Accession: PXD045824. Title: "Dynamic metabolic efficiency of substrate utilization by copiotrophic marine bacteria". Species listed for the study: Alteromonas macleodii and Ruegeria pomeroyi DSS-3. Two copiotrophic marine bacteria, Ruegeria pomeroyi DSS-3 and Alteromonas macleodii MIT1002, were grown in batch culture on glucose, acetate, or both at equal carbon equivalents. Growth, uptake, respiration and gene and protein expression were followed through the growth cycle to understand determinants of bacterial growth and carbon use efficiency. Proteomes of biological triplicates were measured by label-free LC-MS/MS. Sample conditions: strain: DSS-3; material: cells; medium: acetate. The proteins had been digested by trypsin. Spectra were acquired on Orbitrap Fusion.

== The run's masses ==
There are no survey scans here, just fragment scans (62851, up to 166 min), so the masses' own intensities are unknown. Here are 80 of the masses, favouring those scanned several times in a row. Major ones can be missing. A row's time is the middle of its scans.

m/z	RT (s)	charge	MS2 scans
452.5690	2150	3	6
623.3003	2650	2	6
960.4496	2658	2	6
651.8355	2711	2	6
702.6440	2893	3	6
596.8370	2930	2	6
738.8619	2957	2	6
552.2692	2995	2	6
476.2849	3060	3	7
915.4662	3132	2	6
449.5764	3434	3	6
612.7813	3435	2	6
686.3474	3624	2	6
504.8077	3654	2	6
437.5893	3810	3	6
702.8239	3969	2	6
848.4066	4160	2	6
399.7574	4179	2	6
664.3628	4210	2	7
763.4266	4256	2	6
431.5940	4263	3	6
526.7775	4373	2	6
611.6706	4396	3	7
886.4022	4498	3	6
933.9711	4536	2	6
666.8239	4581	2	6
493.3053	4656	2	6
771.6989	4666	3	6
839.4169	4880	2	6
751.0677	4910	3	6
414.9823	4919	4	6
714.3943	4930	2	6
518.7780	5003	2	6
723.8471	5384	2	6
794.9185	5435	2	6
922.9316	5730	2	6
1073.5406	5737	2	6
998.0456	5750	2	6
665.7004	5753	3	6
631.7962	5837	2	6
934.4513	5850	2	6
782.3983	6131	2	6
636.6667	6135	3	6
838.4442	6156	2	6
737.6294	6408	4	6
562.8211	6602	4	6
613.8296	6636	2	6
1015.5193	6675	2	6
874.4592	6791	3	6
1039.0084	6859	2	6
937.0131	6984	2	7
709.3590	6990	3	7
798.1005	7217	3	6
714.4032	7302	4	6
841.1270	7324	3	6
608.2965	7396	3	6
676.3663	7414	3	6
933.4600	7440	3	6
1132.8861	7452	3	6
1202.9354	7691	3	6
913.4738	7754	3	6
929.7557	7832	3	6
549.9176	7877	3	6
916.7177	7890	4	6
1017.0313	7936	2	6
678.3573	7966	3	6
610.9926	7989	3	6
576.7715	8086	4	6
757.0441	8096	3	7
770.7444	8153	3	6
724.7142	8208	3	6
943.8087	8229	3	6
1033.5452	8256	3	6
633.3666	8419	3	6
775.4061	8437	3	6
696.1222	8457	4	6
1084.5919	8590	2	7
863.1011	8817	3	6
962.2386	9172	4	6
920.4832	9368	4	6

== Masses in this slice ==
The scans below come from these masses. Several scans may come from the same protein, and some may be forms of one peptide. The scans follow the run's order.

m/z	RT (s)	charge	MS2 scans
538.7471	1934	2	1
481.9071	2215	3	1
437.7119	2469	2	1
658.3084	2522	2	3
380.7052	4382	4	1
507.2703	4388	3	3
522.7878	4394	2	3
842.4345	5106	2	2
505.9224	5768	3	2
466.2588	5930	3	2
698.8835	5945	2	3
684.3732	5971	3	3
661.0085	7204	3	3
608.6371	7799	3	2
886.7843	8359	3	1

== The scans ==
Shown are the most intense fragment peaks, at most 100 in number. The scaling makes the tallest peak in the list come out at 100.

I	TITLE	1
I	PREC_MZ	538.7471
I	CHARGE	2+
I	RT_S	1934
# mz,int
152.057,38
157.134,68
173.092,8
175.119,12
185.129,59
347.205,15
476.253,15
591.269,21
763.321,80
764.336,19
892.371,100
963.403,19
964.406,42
Peak labels: 175.119 -> y1; 347.205 -> y3; 476.253 -> y4; 591.269 -> y5; 763.321 -> y7; 892.371 -> y8; 963.403 -> y9; 185.129 -> b2; 157.134 -> a2; 173.092 -> internal TA
Assignment: LAEGDDETAR (high, 99%)

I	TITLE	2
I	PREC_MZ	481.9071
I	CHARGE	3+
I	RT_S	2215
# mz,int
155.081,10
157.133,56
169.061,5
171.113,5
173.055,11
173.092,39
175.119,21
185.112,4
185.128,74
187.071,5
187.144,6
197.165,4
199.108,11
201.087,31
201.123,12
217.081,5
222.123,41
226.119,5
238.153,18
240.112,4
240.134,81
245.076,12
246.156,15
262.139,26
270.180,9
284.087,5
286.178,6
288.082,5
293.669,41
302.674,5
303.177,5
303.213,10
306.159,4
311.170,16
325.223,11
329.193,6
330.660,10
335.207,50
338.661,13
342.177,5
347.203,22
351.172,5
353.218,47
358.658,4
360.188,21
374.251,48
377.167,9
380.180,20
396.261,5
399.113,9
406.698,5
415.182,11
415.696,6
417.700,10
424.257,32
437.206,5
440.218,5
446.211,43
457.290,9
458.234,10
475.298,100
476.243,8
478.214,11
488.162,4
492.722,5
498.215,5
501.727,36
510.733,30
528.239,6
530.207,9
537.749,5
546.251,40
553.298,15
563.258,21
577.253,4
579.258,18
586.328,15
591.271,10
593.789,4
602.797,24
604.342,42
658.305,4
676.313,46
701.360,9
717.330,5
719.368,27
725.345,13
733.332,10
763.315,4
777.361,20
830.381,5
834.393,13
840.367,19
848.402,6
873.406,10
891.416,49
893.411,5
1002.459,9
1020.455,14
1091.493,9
Peak labels: 303.213 -> y2; 374.251 -> y3; 475.298 -> y4; 238.153 -> y4²⁺; 604.342 -> y5; 302.674 -> y5²⁺; 719.368 -> y6; 360.188 -> y6²⁺; 834.393 -> y7; 417.700 -> y7²⁺; 891.416 -> y8; 446.211 -> y8²⁺; 1020.455 -> y9; 510.733 -> y9²⁺; 1091.493 -> y10; 546.251 -> y10²⁺; 602.797 -> y11²⁺; 240.134 -> b2; 353.218 -> b3; 424.257 -> b4; 553.298 -> b5; 725.345 -> b7; 840.367 -> b8; 457.290 -> y4-H2O; 586.328 -> y5-H2O; 293.669 -> y5-H2O²⁺; 701.360 -> y6-H2O; 873.406 -> y8-H2O; 437.206 -> y8-H2O²⁺; 501.727 -> y9-H2O²⁺; 593.789 -> y11-H2O²⁺; 222.123 -> b2-H2O; 335.207 -> b3-H2O; 325.223 -> a3; 396.261 -> a4; 155.081 -> internal TA-H2O; 169.061 -> internal EG-H2O; 173.055 -> internal GD; 173.092 -> internal TA; 187.071 -> internal EG; 201.087 -> internal AE; 217.081 -> internal DE-CO; 245.076 -> internal DE; 288.082 -> internal GDD; 329.193 -> internal TAR; 458.234 -> internal ETAR
Assignment: [Gln->pyro-Glu]-QKLAEGDDETARK (high, 99%)
Probable second peptide in the scan: LATPTTDDK (2+), giving 185.128 -> b2; 262.139 -> y2; 286.178 -> b3; 377.167 -> y3; 478.214 -> y4; 579.258 -> y5; 676.313 -> y6; 777.361 -> y7; 848.402 -> y8

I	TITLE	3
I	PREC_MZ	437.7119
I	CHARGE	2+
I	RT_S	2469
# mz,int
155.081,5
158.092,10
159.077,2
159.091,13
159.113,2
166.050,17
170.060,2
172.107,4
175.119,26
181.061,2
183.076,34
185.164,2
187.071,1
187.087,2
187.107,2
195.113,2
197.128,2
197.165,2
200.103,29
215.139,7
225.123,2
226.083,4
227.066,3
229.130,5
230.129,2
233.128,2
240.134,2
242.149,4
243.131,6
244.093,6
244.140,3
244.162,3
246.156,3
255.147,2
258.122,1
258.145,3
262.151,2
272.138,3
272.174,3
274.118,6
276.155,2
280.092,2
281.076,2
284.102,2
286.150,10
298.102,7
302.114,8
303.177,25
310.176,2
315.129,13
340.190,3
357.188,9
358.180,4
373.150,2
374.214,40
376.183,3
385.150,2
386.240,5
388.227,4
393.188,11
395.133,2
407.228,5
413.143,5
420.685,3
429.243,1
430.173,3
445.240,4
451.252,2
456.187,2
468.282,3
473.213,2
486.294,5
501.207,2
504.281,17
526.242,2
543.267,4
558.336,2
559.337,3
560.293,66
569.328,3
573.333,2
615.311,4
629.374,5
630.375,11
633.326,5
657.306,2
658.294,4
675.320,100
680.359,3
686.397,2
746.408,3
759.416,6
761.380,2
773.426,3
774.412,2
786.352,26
Peak labels: 175.119 -> y1; 246.156 -> y2; 303.177 -> y3; 374.214 -> y4; 560.293 -> y5; 675.320 -> y6; 200.103 -> b2; 315.129 -> b3; 501.207 -> b4; 158.092 -> y1-NH3; 229.130 -> y2-NH3; 286.150 -> y3-NH3; 357.188 -> y4-NH3; 543.267 -> y5-NH3; 272.138 -> y5-NH3²⁺; 657.306 -> y6-H2O; 658.294 -> y6-NH3; 786.352 -> y7-NH3; 393.188 -> y7-H2O²⁺; 183.076 -> b2-NH3; 298.102 -> b3-NH3; 172.107 -> a2; 473.213 -> a4; 230.129 -> internal WA-CO; 244.093 -> internal QD; 258.122 -> internal WA; 274.118 -> internal DW-CO; 302.114 -> internal DW; 373.150 -> internal DWA; 430.173 -> internal QDW; 159.091 -> imm(W)
Assignment: AQDWAGAR (high, 99%)

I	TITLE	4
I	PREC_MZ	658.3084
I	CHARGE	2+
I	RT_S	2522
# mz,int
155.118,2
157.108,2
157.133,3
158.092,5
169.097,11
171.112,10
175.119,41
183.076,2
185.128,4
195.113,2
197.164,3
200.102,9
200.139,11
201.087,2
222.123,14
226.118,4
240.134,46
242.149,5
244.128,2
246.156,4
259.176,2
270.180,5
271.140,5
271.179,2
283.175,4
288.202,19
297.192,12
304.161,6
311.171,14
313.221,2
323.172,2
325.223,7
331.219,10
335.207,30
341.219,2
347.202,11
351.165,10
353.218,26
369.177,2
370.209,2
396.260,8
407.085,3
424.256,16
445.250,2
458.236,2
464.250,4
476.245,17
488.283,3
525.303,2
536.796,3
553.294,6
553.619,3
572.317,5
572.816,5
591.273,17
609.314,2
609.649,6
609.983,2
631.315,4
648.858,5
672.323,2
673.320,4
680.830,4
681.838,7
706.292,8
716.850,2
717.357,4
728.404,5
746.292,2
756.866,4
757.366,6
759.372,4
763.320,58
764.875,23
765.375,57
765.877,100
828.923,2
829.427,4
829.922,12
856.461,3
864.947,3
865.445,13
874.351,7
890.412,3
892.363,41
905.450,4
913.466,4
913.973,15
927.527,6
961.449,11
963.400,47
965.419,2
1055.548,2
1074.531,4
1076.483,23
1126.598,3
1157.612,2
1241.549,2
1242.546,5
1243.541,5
Relative to scan 2, the neutral mass is about 128.10 Da lighter. Recurring here: scan 2's b2, b3, b4 and b5. Shifted by that mass: scan 2's y2 to 175.119 (y1 here), y3 to 246.156 (y2 here), y4 to 347.202 (y3 here), y5 to 476.245 (y4 here), y6 to 591.273 (y5 here).
Peak labels: 175.119 -> y1; 246.156 -> y2; 347.202 -> y3; 476.245 -> y4; 591.273 -> y5; 763.320 -> y7; 892.363 -> y8; 963.400 -> y9; 1076.483 -> y10; 240.134 -> b2; 353.218 -> b3; 424.256 -> b4; 553.294 -> b5; 157.108 -> y1-H2O; 158.092 -> y1-NH3; 458.236 -> y4-H2O; 746.292 -> y7-NH3; 874.351 -> y8-H2O; 222.123 -> b2-H2O; 335.207 -> b3-H2O; 325.223 -> a3; 396.260 -> a4; 525.303 -> a5; 157.133 -> internal LA-CO; 183.076 -> internal AE-H2O; 185.128 -> internal LA; 201.087 -> internal AE; 313.221 -> internal KLA
Assignment: [Gln->pyro-Glu]-QKLAEGDDETAR (high, 99%)

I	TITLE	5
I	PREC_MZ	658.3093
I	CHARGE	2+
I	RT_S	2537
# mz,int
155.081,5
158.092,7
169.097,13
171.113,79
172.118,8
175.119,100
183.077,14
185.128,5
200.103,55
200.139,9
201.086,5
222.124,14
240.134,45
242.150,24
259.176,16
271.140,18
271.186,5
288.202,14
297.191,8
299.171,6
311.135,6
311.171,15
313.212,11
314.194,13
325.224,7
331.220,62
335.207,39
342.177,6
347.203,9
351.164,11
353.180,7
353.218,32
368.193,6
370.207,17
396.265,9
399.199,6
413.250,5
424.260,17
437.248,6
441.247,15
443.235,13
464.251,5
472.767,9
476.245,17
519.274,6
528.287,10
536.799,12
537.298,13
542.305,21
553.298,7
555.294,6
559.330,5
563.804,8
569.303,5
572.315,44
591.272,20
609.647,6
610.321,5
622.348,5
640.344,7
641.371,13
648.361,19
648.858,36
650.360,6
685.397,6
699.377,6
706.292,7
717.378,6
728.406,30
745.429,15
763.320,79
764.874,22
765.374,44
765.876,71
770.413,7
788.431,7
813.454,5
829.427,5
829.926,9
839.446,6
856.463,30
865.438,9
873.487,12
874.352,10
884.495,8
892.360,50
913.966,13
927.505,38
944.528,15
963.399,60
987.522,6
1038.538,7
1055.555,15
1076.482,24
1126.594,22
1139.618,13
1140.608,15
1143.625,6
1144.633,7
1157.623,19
Same precursor as scan 4 and at about the same time. Recurring here: that scan's y1, y3, y4, y5, y7, y8, y9 and y10.
Peak labels: 175.119 -> y1; 347.203 -> y3; 476.245 -> y4; 591.272 -> y5; 706.292 -> y6; 763.320 -> y7; 892.360 -> y8; 963.399 -> y9; 1076.482 -> y10; 240.134 -> b2; 353.218 -> b3; 553.298 -> b5; 610.321 -> b6; 158.092 -> y1-NH3; 874.352 -> y8-H2O; 222.124 -> b2-H2O; 335.207 -> b3-H2O; 325.224 -> a3
Assignment: [Gln->pyro-Glu]-QKLAEGDDETAR (high, 99%)

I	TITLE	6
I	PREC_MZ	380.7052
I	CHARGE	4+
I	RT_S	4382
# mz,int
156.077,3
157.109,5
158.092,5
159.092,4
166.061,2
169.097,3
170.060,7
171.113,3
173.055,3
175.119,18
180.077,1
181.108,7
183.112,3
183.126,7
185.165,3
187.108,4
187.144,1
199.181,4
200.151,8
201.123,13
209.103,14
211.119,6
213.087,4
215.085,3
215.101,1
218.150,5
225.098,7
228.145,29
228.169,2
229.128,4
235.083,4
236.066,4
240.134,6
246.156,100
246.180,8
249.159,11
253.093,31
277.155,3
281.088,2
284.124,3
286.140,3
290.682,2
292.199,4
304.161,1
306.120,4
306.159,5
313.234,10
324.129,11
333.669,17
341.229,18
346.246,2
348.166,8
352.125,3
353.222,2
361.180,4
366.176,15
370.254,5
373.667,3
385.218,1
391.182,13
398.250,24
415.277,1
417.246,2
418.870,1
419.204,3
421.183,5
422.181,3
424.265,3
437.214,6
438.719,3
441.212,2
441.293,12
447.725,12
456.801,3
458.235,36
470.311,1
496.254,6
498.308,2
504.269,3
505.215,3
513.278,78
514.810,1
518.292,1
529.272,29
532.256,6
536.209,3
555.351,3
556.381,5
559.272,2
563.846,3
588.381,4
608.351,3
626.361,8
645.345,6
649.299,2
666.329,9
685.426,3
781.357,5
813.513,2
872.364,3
Peak labels: 175.119 -> y1; 246.156 -> y2; 361.180 -> y3; 458.235 -> y4; 529.272 -> y5; 666.329 -> y6; 333.669 -> y6²⁺; 781.357 -> y7; 391.182 -> y7²⁺; 447.725 -> y8²⁺; 504.269 -> y9²⁺; 228.145 -> b2; 341.229 -> b3; 398.250 -> b4; 513.278 -> b5; 626.361 -> b6; 157.109 -> y1-H2O; 158.092 -> y1-NH3; 229.128 -> y2-NH3; 441.212 -> y4-NH3; 649.299 -> y6-NH3; 438.719 -> y8-H2O²⁺; 211.119 -> b2-NH3; 496.254 -> b5-NH3; 608.351 -> b6-H2O; 200.151 -> a2; 313.234 -> a3; 370.254 -> a4; 169.097 -> internal AP; 171.113 -> internal LG; 173.055 -> internal GD; 181.108 -> internal HA-CO; 209.103 -> internal HA; 213.087 -> internal PD; 225.098 -> internal DH-CO; 253.093 -> internal DH; 284.124 -> internal APD; 286.140 -> internal LGD; 324.129 -> internal DHA; 366.176 -> internal LDH; 421.183 -> internal DHAP; 437.214 -> internal LDHA
Assignment: RALGDLLDHAPDAR (high, 99%)

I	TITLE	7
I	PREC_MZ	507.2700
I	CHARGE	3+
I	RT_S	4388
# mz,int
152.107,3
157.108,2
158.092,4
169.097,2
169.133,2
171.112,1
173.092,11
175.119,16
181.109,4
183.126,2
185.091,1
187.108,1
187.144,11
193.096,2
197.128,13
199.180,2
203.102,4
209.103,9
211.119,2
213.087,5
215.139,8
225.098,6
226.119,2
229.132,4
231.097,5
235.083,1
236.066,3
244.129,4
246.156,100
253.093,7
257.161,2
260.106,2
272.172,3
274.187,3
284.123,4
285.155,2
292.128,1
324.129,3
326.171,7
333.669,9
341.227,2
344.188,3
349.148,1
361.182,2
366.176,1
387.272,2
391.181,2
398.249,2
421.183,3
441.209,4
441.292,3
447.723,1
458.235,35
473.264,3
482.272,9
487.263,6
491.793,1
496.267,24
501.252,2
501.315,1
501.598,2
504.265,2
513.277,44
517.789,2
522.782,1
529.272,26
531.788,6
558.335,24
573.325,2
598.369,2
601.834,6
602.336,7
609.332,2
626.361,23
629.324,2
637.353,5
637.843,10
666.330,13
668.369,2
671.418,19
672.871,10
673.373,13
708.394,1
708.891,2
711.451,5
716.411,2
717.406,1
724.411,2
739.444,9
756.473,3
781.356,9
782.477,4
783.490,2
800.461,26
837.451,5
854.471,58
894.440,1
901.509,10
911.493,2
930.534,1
The same neutral mass as scan 6, at another charge and at about the same time. Recurring here: scan 6's y4, y5, y6, y6²⁺, y7, y7²⁺, y8²⁺ and y9²⁺.
Peak labels: 175.119 -> y1; 246.156 -> y2; 361.182 -> y3; 458.235 -> y4; 529.272 -> y5; 666.330 -> y6; 333.669 -> y6²⁺; 781.356 -> y7; 391.181 -> y7²⁺; 894.440 -> y8; 447.723 -> y8²⁺; 504.265 -> y9²⁺; 341.227 -> b3; 398.249 -> b4; 513.277 -> b5; 626.361 -> b6; 739.444 -> b7; 854.471 -> b8; 496.267 -> b9²⁺; 531.788 -> b10²⁺; 157.108 -> y1-H2O; 158.092 -> y1-NH3; 229.132 -> y2-NH3; 441.209 -> y4-NH3; 211.119 -> b2-NH3; 609.332 -> b6-NH3; 837.451 -> b8-NH3; 487.263 -> b9-H2O²⁺; 522.782 -> b10-H2O²⁺; 598.369 -> a6; 711.451 -> a7; 501.598 -> p-NH3³⁺; 169.097 -> internal AP; 171.112 -> internal LG; 181.109 -> internal HA-CO; 185.091 -> internal PD-CO; 209.103 -> internal HA; 213.087 -> internal PD; 225.098 -> internal DH-CO; 253.093 -> internal DH; 284.123 -> internal APD; 324.129 -> internal DHA; 366.176 -> internal LDH; 421.183 -> internal DHAP
Assignment: RALGDLLDHAPDAR (high, 99%)

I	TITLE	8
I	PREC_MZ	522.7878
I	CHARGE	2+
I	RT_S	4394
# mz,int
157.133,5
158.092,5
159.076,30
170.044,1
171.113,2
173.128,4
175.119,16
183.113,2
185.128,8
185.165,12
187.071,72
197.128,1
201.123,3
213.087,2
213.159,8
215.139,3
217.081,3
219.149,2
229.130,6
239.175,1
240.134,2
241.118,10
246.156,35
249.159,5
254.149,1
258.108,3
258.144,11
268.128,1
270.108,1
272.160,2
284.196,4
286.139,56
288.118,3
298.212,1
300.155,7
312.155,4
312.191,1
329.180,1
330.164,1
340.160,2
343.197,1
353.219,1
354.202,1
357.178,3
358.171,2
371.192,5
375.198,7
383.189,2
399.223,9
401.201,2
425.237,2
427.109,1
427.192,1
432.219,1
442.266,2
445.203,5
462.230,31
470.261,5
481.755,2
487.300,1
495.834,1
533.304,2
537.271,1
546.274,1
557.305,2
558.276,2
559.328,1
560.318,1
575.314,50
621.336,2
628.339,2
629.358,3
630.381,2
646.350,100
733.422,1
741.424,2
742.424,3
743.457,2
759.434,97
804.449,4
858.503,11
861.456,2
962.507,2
Peak labels: 175.119 -> y1; 246.156 -> y2; 375.198 -> y3; 462.230 -> y4; 575.314 -> y5; 646.350 -> y6; 759.434 -> y7; 858.503 -> y8; 187.071 -> b2; 286.139 -> b3; 399.223 -> b4; 470.261 -> b5; 158.092 -> y1-NH3; 229.130 -> y2-NH3; 358.171 -> y3-NH3; 445.203 -> y4-NH3; 557.305 -> y5-H2O; 628.339 -> y6-H2O; 741.424 -> y7-H2O; 268.128 -> b3-H2O; 159.076 -> a2; 258.144 -> a3; 442.266 -> a5; 157.133 -> internal LA-CO; 171.113 -> internal AV; 173.128 -> internal LS-CO; 183.113 -> internal LS-H2O; 185.128 -> internal LA; 185.165 -> internal VL-CO; 201.123 -> internal LS; 213.159 -> internal VL; 217.081 -> internal SE; 254.149 -> internal ALS-H2O; 270.108 -> internal SEA-H2O; 272.160 -> internal ALS; 284.196 -> internal AVL; 288.118 -> internal SEA; 298.212 -> internal LAL; 312.155 -> internal LSE-H2O; 330.164 -> internal LSE; 401.201 -> internal ALSE
Assignment: DAVLALSEAR (high, 99%)

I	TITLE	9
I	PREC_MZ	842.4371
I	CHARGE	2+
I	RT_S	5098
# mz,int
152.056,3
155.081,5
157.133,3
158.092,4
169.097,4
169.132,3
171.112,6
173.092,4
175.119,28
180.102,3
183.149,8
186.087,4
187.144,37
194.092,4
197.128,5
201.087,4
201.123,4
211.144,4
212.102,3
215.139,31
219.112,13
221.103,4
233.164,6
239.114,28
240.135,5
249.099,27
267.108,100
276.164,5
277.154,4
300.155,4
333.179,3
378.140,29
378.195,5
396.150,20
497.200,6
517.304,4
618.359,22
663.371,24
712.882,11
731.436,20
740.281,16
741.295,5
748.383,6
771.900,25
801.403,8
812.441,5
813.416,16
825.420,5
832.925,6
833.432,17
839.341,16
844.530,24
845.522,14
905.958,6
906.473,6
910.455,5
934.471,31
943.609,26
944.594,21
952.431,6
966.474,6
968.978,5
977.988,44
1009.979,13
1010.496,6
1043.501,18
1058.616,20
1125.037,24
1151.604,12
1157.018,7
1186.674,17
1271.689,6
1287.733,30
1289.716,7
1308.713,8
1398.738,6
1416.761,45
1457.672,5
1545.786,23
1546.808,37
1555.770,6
Peak labels: 175.119 -> y1; 276.164 -> y2; 517.304 -> y4; 618.359 -> y5; 731.436 -> y6; 844.530 -> y7; 943.609 -> y8; 1058.616 -> y9; 1186.674 -> y10; 1287.733 -> y11; 1416.761 -> y12; 1545.786 -> y13; 267.108 -> b2; 396.150 -> b3; 497.200 -> b4; 740.281 -> b6; 839.341 -> b7; 952.431 -> b8; 158.092 -> y1-NH3; 1398.738 -> y12-H2O; 249.099 -> b2-H2O; 378.140 -> b3-H2O; 239.114 -> a2; 832.925 -> p-H2O²⁺; 833.432 -> p-NH3²⁺; 187.144 -> internal LT-CO; 197.128 -> internal LT-H2O; 215.139 -> internal LT
Assignment: HEETQDVLLTLQTR with an M+1 precursor (high, 99%)

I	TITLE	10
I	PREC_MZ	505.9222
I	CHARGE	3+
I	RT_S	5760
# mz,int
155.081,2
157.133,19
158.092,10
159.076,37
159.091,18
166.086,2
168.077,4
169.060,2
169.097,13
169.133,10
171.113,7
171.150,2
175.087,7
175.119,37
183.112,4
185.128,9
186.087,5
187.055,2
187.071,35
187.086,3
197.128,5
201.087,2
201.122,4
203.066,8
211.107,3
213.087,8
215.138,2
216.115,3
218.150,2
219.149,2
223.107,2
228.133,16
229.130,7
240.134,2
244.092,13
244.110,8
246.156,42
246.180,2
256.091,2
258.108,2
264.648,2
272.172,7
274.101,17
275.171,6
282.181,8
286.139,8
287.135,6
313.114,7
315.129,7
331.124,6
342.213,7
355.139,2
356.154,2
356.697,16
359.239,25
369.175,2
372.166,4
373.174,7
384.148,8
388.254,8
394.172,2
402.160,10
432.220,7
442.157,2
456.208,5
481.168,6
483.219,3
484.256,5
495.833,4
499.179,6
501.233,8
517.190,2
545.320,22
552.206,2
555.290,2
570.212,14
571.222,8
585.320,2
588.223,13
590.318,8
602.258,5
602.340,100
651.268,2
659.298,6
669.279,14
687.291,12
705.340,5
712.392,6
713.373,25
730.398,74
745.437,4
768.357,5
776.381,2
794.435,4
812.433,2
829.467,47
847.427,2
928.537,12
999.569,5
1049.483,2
Peak labels: 175.119 -> y1; 246.156 -> y2; 359.239 -> y3; 545.320 -> y4; 602.340 -> y5; 730.398 -> y6; 829.467 -> y7; 928.537 -> y8; 999.569 -> y9; 187.071 -> b2; 244.092 -> b3; 315.129 -> b4; 402.160 -> b5; 517.190 -> b6; 588.223 -> b7; 687.291 -> b8; 158.092 -> y1-NH3; 229.130 -> y2-NH3; 342.213 -> y3-NH3; 264.648 -> y4-NH3²⁺; 585.320 -> y5-NH3; 713.373 -> y6-NH3; 812.433 -> y7-NH3; 169.060 -> b2-H2O; 384.148 -> b5-H2O; 499.179 -> b6-H2O; 570.212 -> b7-H2O; 669.279 -> b8-H2O; 768.357 -> b9-H2O; 159.076 -> a2; 287.135 -> a4; 659.298 -> a8; 157.133 -> internal LA-CO; 171.113 -> internal AV; 185.128 -> internal LA; 186.087 -> internal QG; 203.066 -> internal SD; 216.115 -> internal GW-CO; 228.133 -> internal VQ; 244.110 -> internal GW; 256.091 -> internal ASD-H2O; 258.108 -> internal EGA; 274.101 -> internal ASD; 286.139 -> internal DAV; 331.124 -> internal GASD; 372.166 -> internal QGW; 373.174 -> internal SDAV; 159.091 -> imm(W)
Assignment: GEGASDAVVQGWLAR (high, 99%)

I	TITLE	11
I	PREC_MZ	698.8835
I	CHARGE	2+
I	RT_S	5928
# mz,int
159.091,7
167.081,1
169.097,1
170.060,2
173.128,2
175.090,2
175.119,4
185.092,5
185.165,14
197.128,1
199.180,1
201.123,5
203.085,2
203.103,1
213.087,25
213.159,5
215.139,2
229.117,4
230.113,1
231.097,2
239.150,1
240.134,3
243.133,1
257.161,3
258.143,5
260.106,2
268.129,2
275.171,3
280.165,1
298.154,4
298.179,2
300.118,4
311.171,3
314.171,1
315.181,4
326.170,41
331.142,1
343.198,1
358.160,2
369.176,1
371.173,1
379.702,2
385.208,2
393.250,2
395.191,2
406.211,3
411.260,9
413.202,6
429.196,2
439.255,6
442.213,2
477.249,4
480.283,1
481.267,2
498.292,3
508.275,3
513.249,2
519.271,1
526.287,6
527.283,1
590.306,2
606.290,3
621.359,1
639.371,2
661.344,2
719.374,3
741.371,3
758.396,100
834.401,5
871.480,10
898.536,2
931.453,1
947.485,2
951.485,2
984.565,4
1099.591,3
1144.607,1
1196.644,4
Peak labels: 175.119 -> y1; 519.271 -> y5; 590.306 -> y6; 661.344 -> y7; 758.396 -> y8; 379.702 -> y8²⁺; 871.480 -> y9; 984.565 -> y10; 1099.591 -> y11; 1196.644 -> y12; 201.123 -> b2; 298.179 -> b3; 413.202 -> b4; 526.287 -> b5; 639.371 -> b6; 741.371 -> y8-NH3; 280.165 -> b3-H2O; 395.191 -> b4-H2O; 508.275 -> b5-H2O; 621.359 -> b6-H2O; 173.128 -> a2; 385.208 -> a4; 498.292 -> a5; 167.081 -> internal SP-H2O; 169.097 -> internal PA; 175.090 -> internal AM-CO; 185.092 -> internal SP; 203.085 -> internal AM; 213.087 -> internal PD; 229.117 -> internal DL; 240.134 -> internal PAA; 300.118 -> internal SPD; 311.171 -> internal PAAA; 326.170 -> internal PDL; 439.255 -> internal PDLI; 442.213 -> internal PAAAM; 513.249 -> internal PAAAMA
Assignment: LSPDLIPAAAMAAR (high, 99%)
Probable second peptide in the scan: LVWKPSTTTELDLEAMQK (3+), giving 213.159 -> b2; 275.171 -> y2; 406.211 -> y3; 477.249 -> y4; 606.290 -> y5; 719.374 -> y6; 834.401 -> y7; 947.485 -> y8

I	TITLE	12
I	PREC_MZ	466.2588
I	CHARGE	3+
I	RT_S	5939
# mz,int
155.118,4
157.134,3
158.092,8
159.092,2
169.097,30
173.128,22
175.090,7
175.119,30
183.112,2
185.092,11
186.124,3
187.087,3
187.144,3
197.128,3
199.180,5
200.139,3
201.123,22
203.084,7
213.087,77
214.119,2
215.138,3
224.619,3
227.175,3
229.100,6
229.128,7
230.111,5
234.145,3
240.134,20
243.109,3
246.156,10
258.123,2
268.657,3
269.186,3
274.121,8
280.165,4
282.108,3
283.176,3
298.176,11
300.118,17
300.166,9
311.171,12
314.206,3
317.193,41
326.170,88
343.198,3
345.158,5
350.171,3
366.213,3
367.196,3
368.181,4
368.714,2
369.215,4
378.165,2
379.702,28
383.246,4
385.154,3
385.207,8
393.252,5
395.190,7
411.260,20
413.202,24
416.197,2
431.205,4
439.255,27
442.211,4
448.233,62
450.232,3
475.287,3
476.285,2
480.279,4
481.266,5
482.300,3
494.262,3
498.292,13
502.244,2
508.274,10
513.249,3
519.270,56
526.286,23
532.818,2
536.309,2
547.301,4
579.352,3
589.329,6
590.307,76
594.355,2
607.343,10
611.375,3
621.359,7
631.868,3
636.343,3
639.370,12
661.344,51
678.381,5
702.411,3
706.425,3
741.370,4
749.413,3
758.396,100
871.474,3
Same neutral mass as scan 11, in a different charge state and at about the same time. Recurring here: that scan's b6, y1, y5, y6, y7, y8, y8²⁺ and y9.
Peak labels: 175.119 -> y1; 246.156 -> y2; 317.193 -> y3; 448.233 -> y4; 224.619 -> y4²⁺; 519.270 -> y5; 590.307 -> y6; 661.344 -> y7; 758.396 -> y8; 379.702 -> y8²⁺; 871.474 -> y9; 201.123 -> b2; 298.176 -> b3; 413.202 -> b4; 526.286 -> b5; 639.370 -> b6; 158.092 -> y1-NH3; 229.128 -> y2-NH3; 300.166 -> y3-NH3; 431.205 -> y4-NH3; 502.244 -> y5-NH3; 741.370 -> y8-NH3; 183.112 -> b2-H2O; 280.165 -> b3-H2O; 395.190 -> b4-H2O; 508.274 -> b5-H2O; 621.359 -> b6-H2O; 173.128 -> a2; 385.207 -> a4; 498.292 -> a5; 611.375 -> a6; 169.097 -> internal PA; 175.090 -> internal AM-CO; 185.092 -> internal SP; 199.180 -> internal LI-CO; 203.084 -> internal AM; 213.087 -> internal PD; 214.119 -> internal AAA; 227.175 -> internal LI; 240.134 -> internal PAA; 274.121 -> internal AAM; 282.108 -> internal SPD-H2O; 300.118 -> internal SPD; 311.171 -> internal PAAA; 326.170 -> internal PDL; 345.158 -> internal AAAM; 439.255 -> internal PDLI; 442.211 -> internal PAAAM; 513.249 -> internal PAAAMA; 536.309 -> internal PDLIP; 607.343 -> internal PDLIPA
Assignment: LSPDLIPAAAMAAR (high, 99%)

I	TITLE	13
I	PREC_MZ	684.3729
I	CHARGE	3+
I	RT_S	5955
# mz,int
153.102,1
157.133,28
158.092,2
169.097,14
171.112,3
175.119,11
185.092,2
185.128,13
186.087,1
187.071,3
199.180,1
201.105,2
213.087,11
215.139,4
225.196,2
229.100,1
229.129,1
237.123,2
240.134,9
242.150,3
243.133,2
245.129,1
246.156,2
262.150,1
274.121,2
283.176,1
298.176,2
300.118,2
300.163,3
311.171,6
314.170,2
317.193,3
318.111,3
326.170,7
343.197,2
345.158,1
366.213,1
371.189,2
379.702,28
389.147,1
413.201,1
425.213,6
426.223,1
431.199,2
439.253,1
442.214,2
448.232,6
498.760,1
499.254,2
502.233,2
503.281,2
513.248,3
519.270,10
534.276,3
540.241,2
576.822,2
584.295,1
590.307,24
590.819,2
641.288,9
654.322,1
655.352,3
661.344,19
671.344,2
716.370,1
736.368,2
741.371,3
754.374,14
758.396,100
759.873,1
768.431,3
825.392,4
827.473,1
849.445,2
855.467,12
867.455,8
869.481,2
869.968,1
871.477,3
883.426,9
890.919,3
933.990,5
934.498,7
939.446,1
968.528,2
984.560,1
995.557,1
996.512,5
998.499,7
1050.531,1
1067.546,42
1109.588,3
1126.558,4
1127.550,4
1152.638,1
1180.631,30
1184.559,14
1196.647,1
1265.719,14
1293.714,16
Against scan 12, this peptide measures about 654.34 Da heavier. Recurring here: scan 12's y3, y4, y5, y6, y7, y8, y8²⁺ and y9. Shifted by that mass: that scan's b2 to 855.467 (b8 here), b4 to 1067.546 (b10 here), b5 to 1180.631 (b11 here), b6 to 1293.714 (b12 here).
Peak labels: 175.119 -> y1; 246.156 -> y2; 317.193 -> y3; 448.232 -> y4; 519.270 -> y5; 590.307 -> y6; 661.344 -> y7; 758.396 -> y8; 379.702 -> y8²⁺; 871.477 -> y9; 984.560 -> y10; 1196.647 -> y12; 869.481 -> y17²⁺; 933.990 -> y18²⁺; 185.128 -> b2; 314.170 -> b3; 499.254 -> b5; 655.352 -> b6; 768.431 -> b7; 855.467 -> b8; 1067.546 -> b10; 534.276 -> b10²⁺; 1180.631 -> b11; 590.819 -> b11²⁺; 1293.714 -> b12; 158.092 -> y1-NH3; 229.129 -> y2-NH3; 300.163 -> y3-NH3; 741.371 -> y8-NH3; 371.189 -> y8-NH3²⁺; 157.133 -> a2; 827.473 -> a8; 1152.638 -> a11; 1265.719 -> a12; 169.097 -> internal PA; 185.092 -> internal SP; 186.087 -> internal AN; 213.087 -> internal PD; 215.139 -> internal IE-CO; 240.134 -> internal PAA; 243.133 -> internal IE; 274.121 -> internal AAM; 298.176 -> internal LSP; 300.118 -> internal SPD; 311.171 -> internal PAAA; 326.170 -> internal PDL; 345.158 -> internal AAAM; 413.201 -> internal LSPD; 439.253 -> internal PDLI; 442.214 -> internal PAAAM; 513.248 -> internal PAAAMA; 934.498 -> y18²⁺+i
Assignment: AIEANRLSPDLIPAAAMAAR (high, 99%)

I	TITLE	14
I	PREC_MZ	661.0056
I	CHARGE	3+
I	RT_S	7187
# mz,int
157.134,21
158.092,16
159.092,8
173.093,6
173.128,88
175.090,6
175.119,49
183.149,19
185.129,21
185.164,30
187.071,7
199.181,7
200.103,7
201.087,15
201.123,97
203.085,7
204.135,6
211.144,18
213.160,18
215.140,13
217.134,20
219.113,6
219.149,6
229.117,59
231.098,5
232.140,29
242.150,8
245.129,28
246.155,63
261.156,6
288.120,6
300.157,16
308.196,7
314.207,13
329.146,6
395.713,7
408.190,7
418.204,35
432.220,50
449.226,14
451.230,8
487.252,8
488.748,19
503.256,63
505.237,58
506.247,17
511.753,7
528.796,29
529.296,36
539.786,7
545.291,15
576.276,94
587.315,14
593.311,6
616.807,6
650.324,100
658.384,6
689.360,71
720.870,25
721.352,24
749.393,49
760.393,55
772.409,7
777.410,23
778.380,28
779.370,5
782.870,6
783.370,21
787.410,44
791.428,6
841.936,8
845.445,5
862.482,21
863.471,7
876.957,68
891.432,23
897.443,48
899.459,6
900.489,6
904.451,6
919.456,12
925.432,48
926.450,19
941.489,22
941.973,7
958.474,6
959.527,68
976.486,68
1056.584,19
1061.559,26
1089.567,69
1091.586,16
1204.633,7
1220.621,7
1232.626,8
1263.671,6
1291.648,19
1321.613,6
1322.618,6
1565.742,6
Peak labels: 175.119 -> y1; 232.140 -> y2; 418.204 -> y4; 505.237 -> y5; 576.276 -> y6; 760.393 -> y8; 891.432 -> y9; 1061.559 -> y11; 395.713 -> b7²⁺; 919.456 -> b8; 976.486 -> b9; 488.748 -> b9²⁺; 1089.567 -> b10; 545.291 -> b10²⁺; 1220.621 -> b11; 1291.648 -> b12; 158.092 -> y1-NH3; 772.409 -> b7-H2O; 451.230 -> b8-H2O²⁺; 958.474 -> b9-H2O; 288.120 -> internal TEG; 300.157 -> internal EGL
Assignment: RGYQALTEGLMALASGEGR with an M+1 precursor (high, 99%)

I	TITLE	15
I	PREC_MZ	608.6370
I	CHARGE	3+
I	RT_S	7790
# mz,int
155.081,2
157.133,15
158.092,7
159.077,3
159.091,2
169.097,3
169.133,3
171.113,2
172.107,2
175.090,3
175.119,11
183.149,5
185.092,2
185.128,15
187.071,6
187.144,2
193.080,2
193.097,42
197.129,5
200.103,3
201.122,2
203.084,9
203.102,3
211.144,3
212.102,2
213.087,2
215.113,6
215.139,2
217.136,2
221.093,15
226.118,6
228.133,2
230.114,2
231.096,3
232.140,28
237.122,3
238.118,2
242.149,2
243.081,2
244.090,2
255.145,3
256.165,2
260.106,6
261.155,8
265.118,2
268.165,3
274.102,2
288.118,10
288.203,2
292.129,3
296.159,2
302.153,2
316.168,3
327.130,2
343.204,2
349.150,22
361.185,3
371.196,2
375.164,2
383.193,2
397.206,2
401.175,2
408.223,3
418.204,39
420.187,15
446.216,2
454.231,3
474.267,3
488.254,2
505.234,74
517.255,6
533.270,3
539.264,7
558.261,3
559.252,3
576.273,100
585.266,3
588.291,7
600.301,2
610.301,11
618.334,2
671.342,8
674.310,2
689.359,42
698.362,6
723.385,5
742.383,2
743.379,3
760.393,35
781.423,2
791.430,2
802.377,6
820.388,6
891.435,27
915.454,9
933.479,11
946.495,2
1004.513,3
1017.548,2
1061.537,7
Peak labels: 175.119 -> y1; 232.140 -> y2; 361.185 -> y3; 418.204 -> y4; 505.234 -> y5; 576.273 -> y6; 689.359 -> y7; 760.393 -> y8; 891.435 -> y9; 446.216 -> y9²⁺; 1004.513 -> y10; 1061.537 -> y11; 221.093 -> b2; 349.150 -> b3; 420.187 -> b4; 533.270 -> b5; 820.388 -> b8; 933.479 -> b9; 158.092 -> y1-NH3; 215.113 -> y2-NH3; 401.175 -> y4-NH3; 558.261 -> y6-H2O; 559.252 -> y6-NH3; 671.342 -> y7-H2O; 742.383 -> y8-H2O; 743.379 -> y8-NH3; 203.084 -> b2-H2O; 802.377 -> b8-H2O; 915.454 -> b9-H2O; 193.097 -> a2; 157.133 -> internal AL-CO; 159.077 -> internal AS; 171.113 -> internal GL; 172.107 -> internal QA-CO; 185.128 -> internal AL; 187.071 -> internal EG; 187.144 -> internal LT-CO; 197.129 -> internal LT-H2O; 200.103 -> internal QA; 203.102 -> internal TE-CO; 213.087 -> internal TE-H2O; 215.139 -> internal LT; 231.096 -> internal TE; 244.090 -> internal GEG; 256.165 -> internal ALA; 274.102 -> internal SGE; 288.118 -> internal TEG; 292.129 -> internal YQ; 302.153 -> internal GLM; 316.168 -> internal LMA
Assignment: GYQALTEGLMALASGEGR (high, 99%)
Probable second peptide in the scan: MQTYAGPALAAHVIDPAIAMFNK (4+), giving 260.106 -> b2; 261.155 -> y2; 408.223 -> y3; 539.264 -> y4; 610.301 -> y5; 723.385 -> y6

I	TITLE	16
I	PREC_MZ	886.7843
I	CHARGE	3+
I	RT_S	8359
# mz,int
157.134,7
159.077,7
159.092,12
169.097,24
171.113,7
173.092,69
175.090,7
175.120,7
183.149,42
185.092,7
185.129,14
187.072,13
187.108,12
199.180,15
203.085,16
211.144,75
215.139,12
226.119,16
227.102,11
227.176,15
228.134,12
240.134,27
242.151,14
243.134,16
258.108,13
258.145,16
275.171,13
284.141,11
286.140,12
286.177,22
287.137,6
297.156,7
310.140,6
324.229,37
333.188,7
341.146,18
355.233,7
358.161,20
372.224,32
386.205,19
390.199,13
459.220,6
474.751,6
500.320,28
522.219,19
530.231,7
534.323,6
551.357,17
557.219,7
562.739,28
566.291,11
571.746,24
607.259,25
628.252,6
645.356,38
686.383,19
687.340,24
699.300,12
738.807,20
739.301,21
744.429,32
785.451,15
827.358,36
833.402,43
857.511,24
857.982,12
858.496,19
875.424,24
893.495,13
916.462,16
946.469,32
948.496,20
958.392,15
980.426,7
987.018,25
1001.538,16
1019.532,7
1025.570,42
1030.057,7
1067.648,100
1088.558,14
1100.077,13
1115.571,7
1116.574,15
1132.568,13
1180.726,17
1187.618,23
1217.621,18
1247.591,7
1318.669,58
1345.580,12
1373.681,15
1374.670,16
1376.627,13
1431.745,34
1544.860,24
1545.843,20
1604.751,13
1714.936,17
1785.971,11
Peak labels: 275.171 -> y2; 645.356 -> y6; 744.429 -> y7; 857.511 -> y8; 1067.648 -> y10; 534.323 -> y10²⁺; 1180.726 -> y11; 1714.936 -> y16; 857.982 -> y16²⁺; 169.097 -> b2; 297.156 -> b3; 628.252 -> b6; 699.300 -> b7; 258.145 -> y2-NH3; 386.205 -> y3-H2O; 1115.571 -> y22-NH3²⁺; 739.301 -> b8-NH3
Assignment: APQDTDAGSTTTANM[Oxidation]LPLIVGAIEQK (fairly high, 90%)
Probable second peptide in the scan: TALEDASSVAGLLITTEAMVADKPQK (3+), giving 173.092 -> b2; 286.177 -> b3; 372.224 -> y3; 500.320 -> y4; 686.383 -> y6; 785.451 -> y7; 1116.574 -> y10; 1217.621 -> y11; 1318.669 -> y12; 1431.745 -> y13; 1785.971 -> y17

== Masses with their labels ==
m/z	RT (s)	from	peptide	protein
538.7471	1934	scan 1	LAEGDDETAR	HemY domain protein (Q5LLS0)
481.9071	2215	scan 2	[Gln->pyro-Glu]-QKLAEGDDETARK	HemY domain protein (Q5LLS0)
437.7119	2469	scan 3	AQDWAGAR	HemY domain protein (Q5LLS0)
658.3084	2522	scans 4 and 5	[Gln->pyro-Glu]-QKLAEGDDETAR	HemY domain protein (Q5LLS0)
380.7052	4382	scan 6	RALGDLLDHAPDAR	HemY domain protein (Q5LLS0)
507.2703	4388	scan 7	RALGDLLDHAPDAR	HemY domain protein (Q5LLS0)
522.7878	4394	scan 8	DAVLALSEAR	HemY domain protein (Q5LLS0)
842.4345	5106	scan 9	HEETQDVLLTLQTR with an M+1 precursor	HemY domain protein (Q5LLS0)
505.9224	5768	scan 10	GEGASDAVVQGWLAR	HemY domain protein (Q5LLS0)
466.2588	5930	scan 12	LSPDLIPAAAMAAR	HemY domain protein (Q5LLS0)
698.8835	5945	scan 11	LSPDLIPAAAMAAR	HemY domain protein (Q5LLS0)
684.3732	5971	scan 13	AIEANRLSPDLIPAAAMAAR	HemY domain protein (Q5LLS0)
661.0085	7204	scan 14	RGYQALTEGLMALASGEGR with an M+1 precursor	HemY domain protein (Q5LLS0)
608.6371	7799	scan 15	GYQALTEGLMALASGEGR	HemY domain protein (Q5LLS0)
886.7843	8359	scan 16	APQDTDAGSTTTANM[Oxidation]LPLIVGAIEQK	a variant or close relative of HemY domain protein (Q5LLS0)

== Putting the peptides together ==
- Scans 1, 2, 3, 4, 5, 6, 7, 8, 9, 10, 11, 12, 13, 14, 15 and 16: 13 peptides of HemY domain protein (SPO3851, Q5LLS0) or of its close relatives.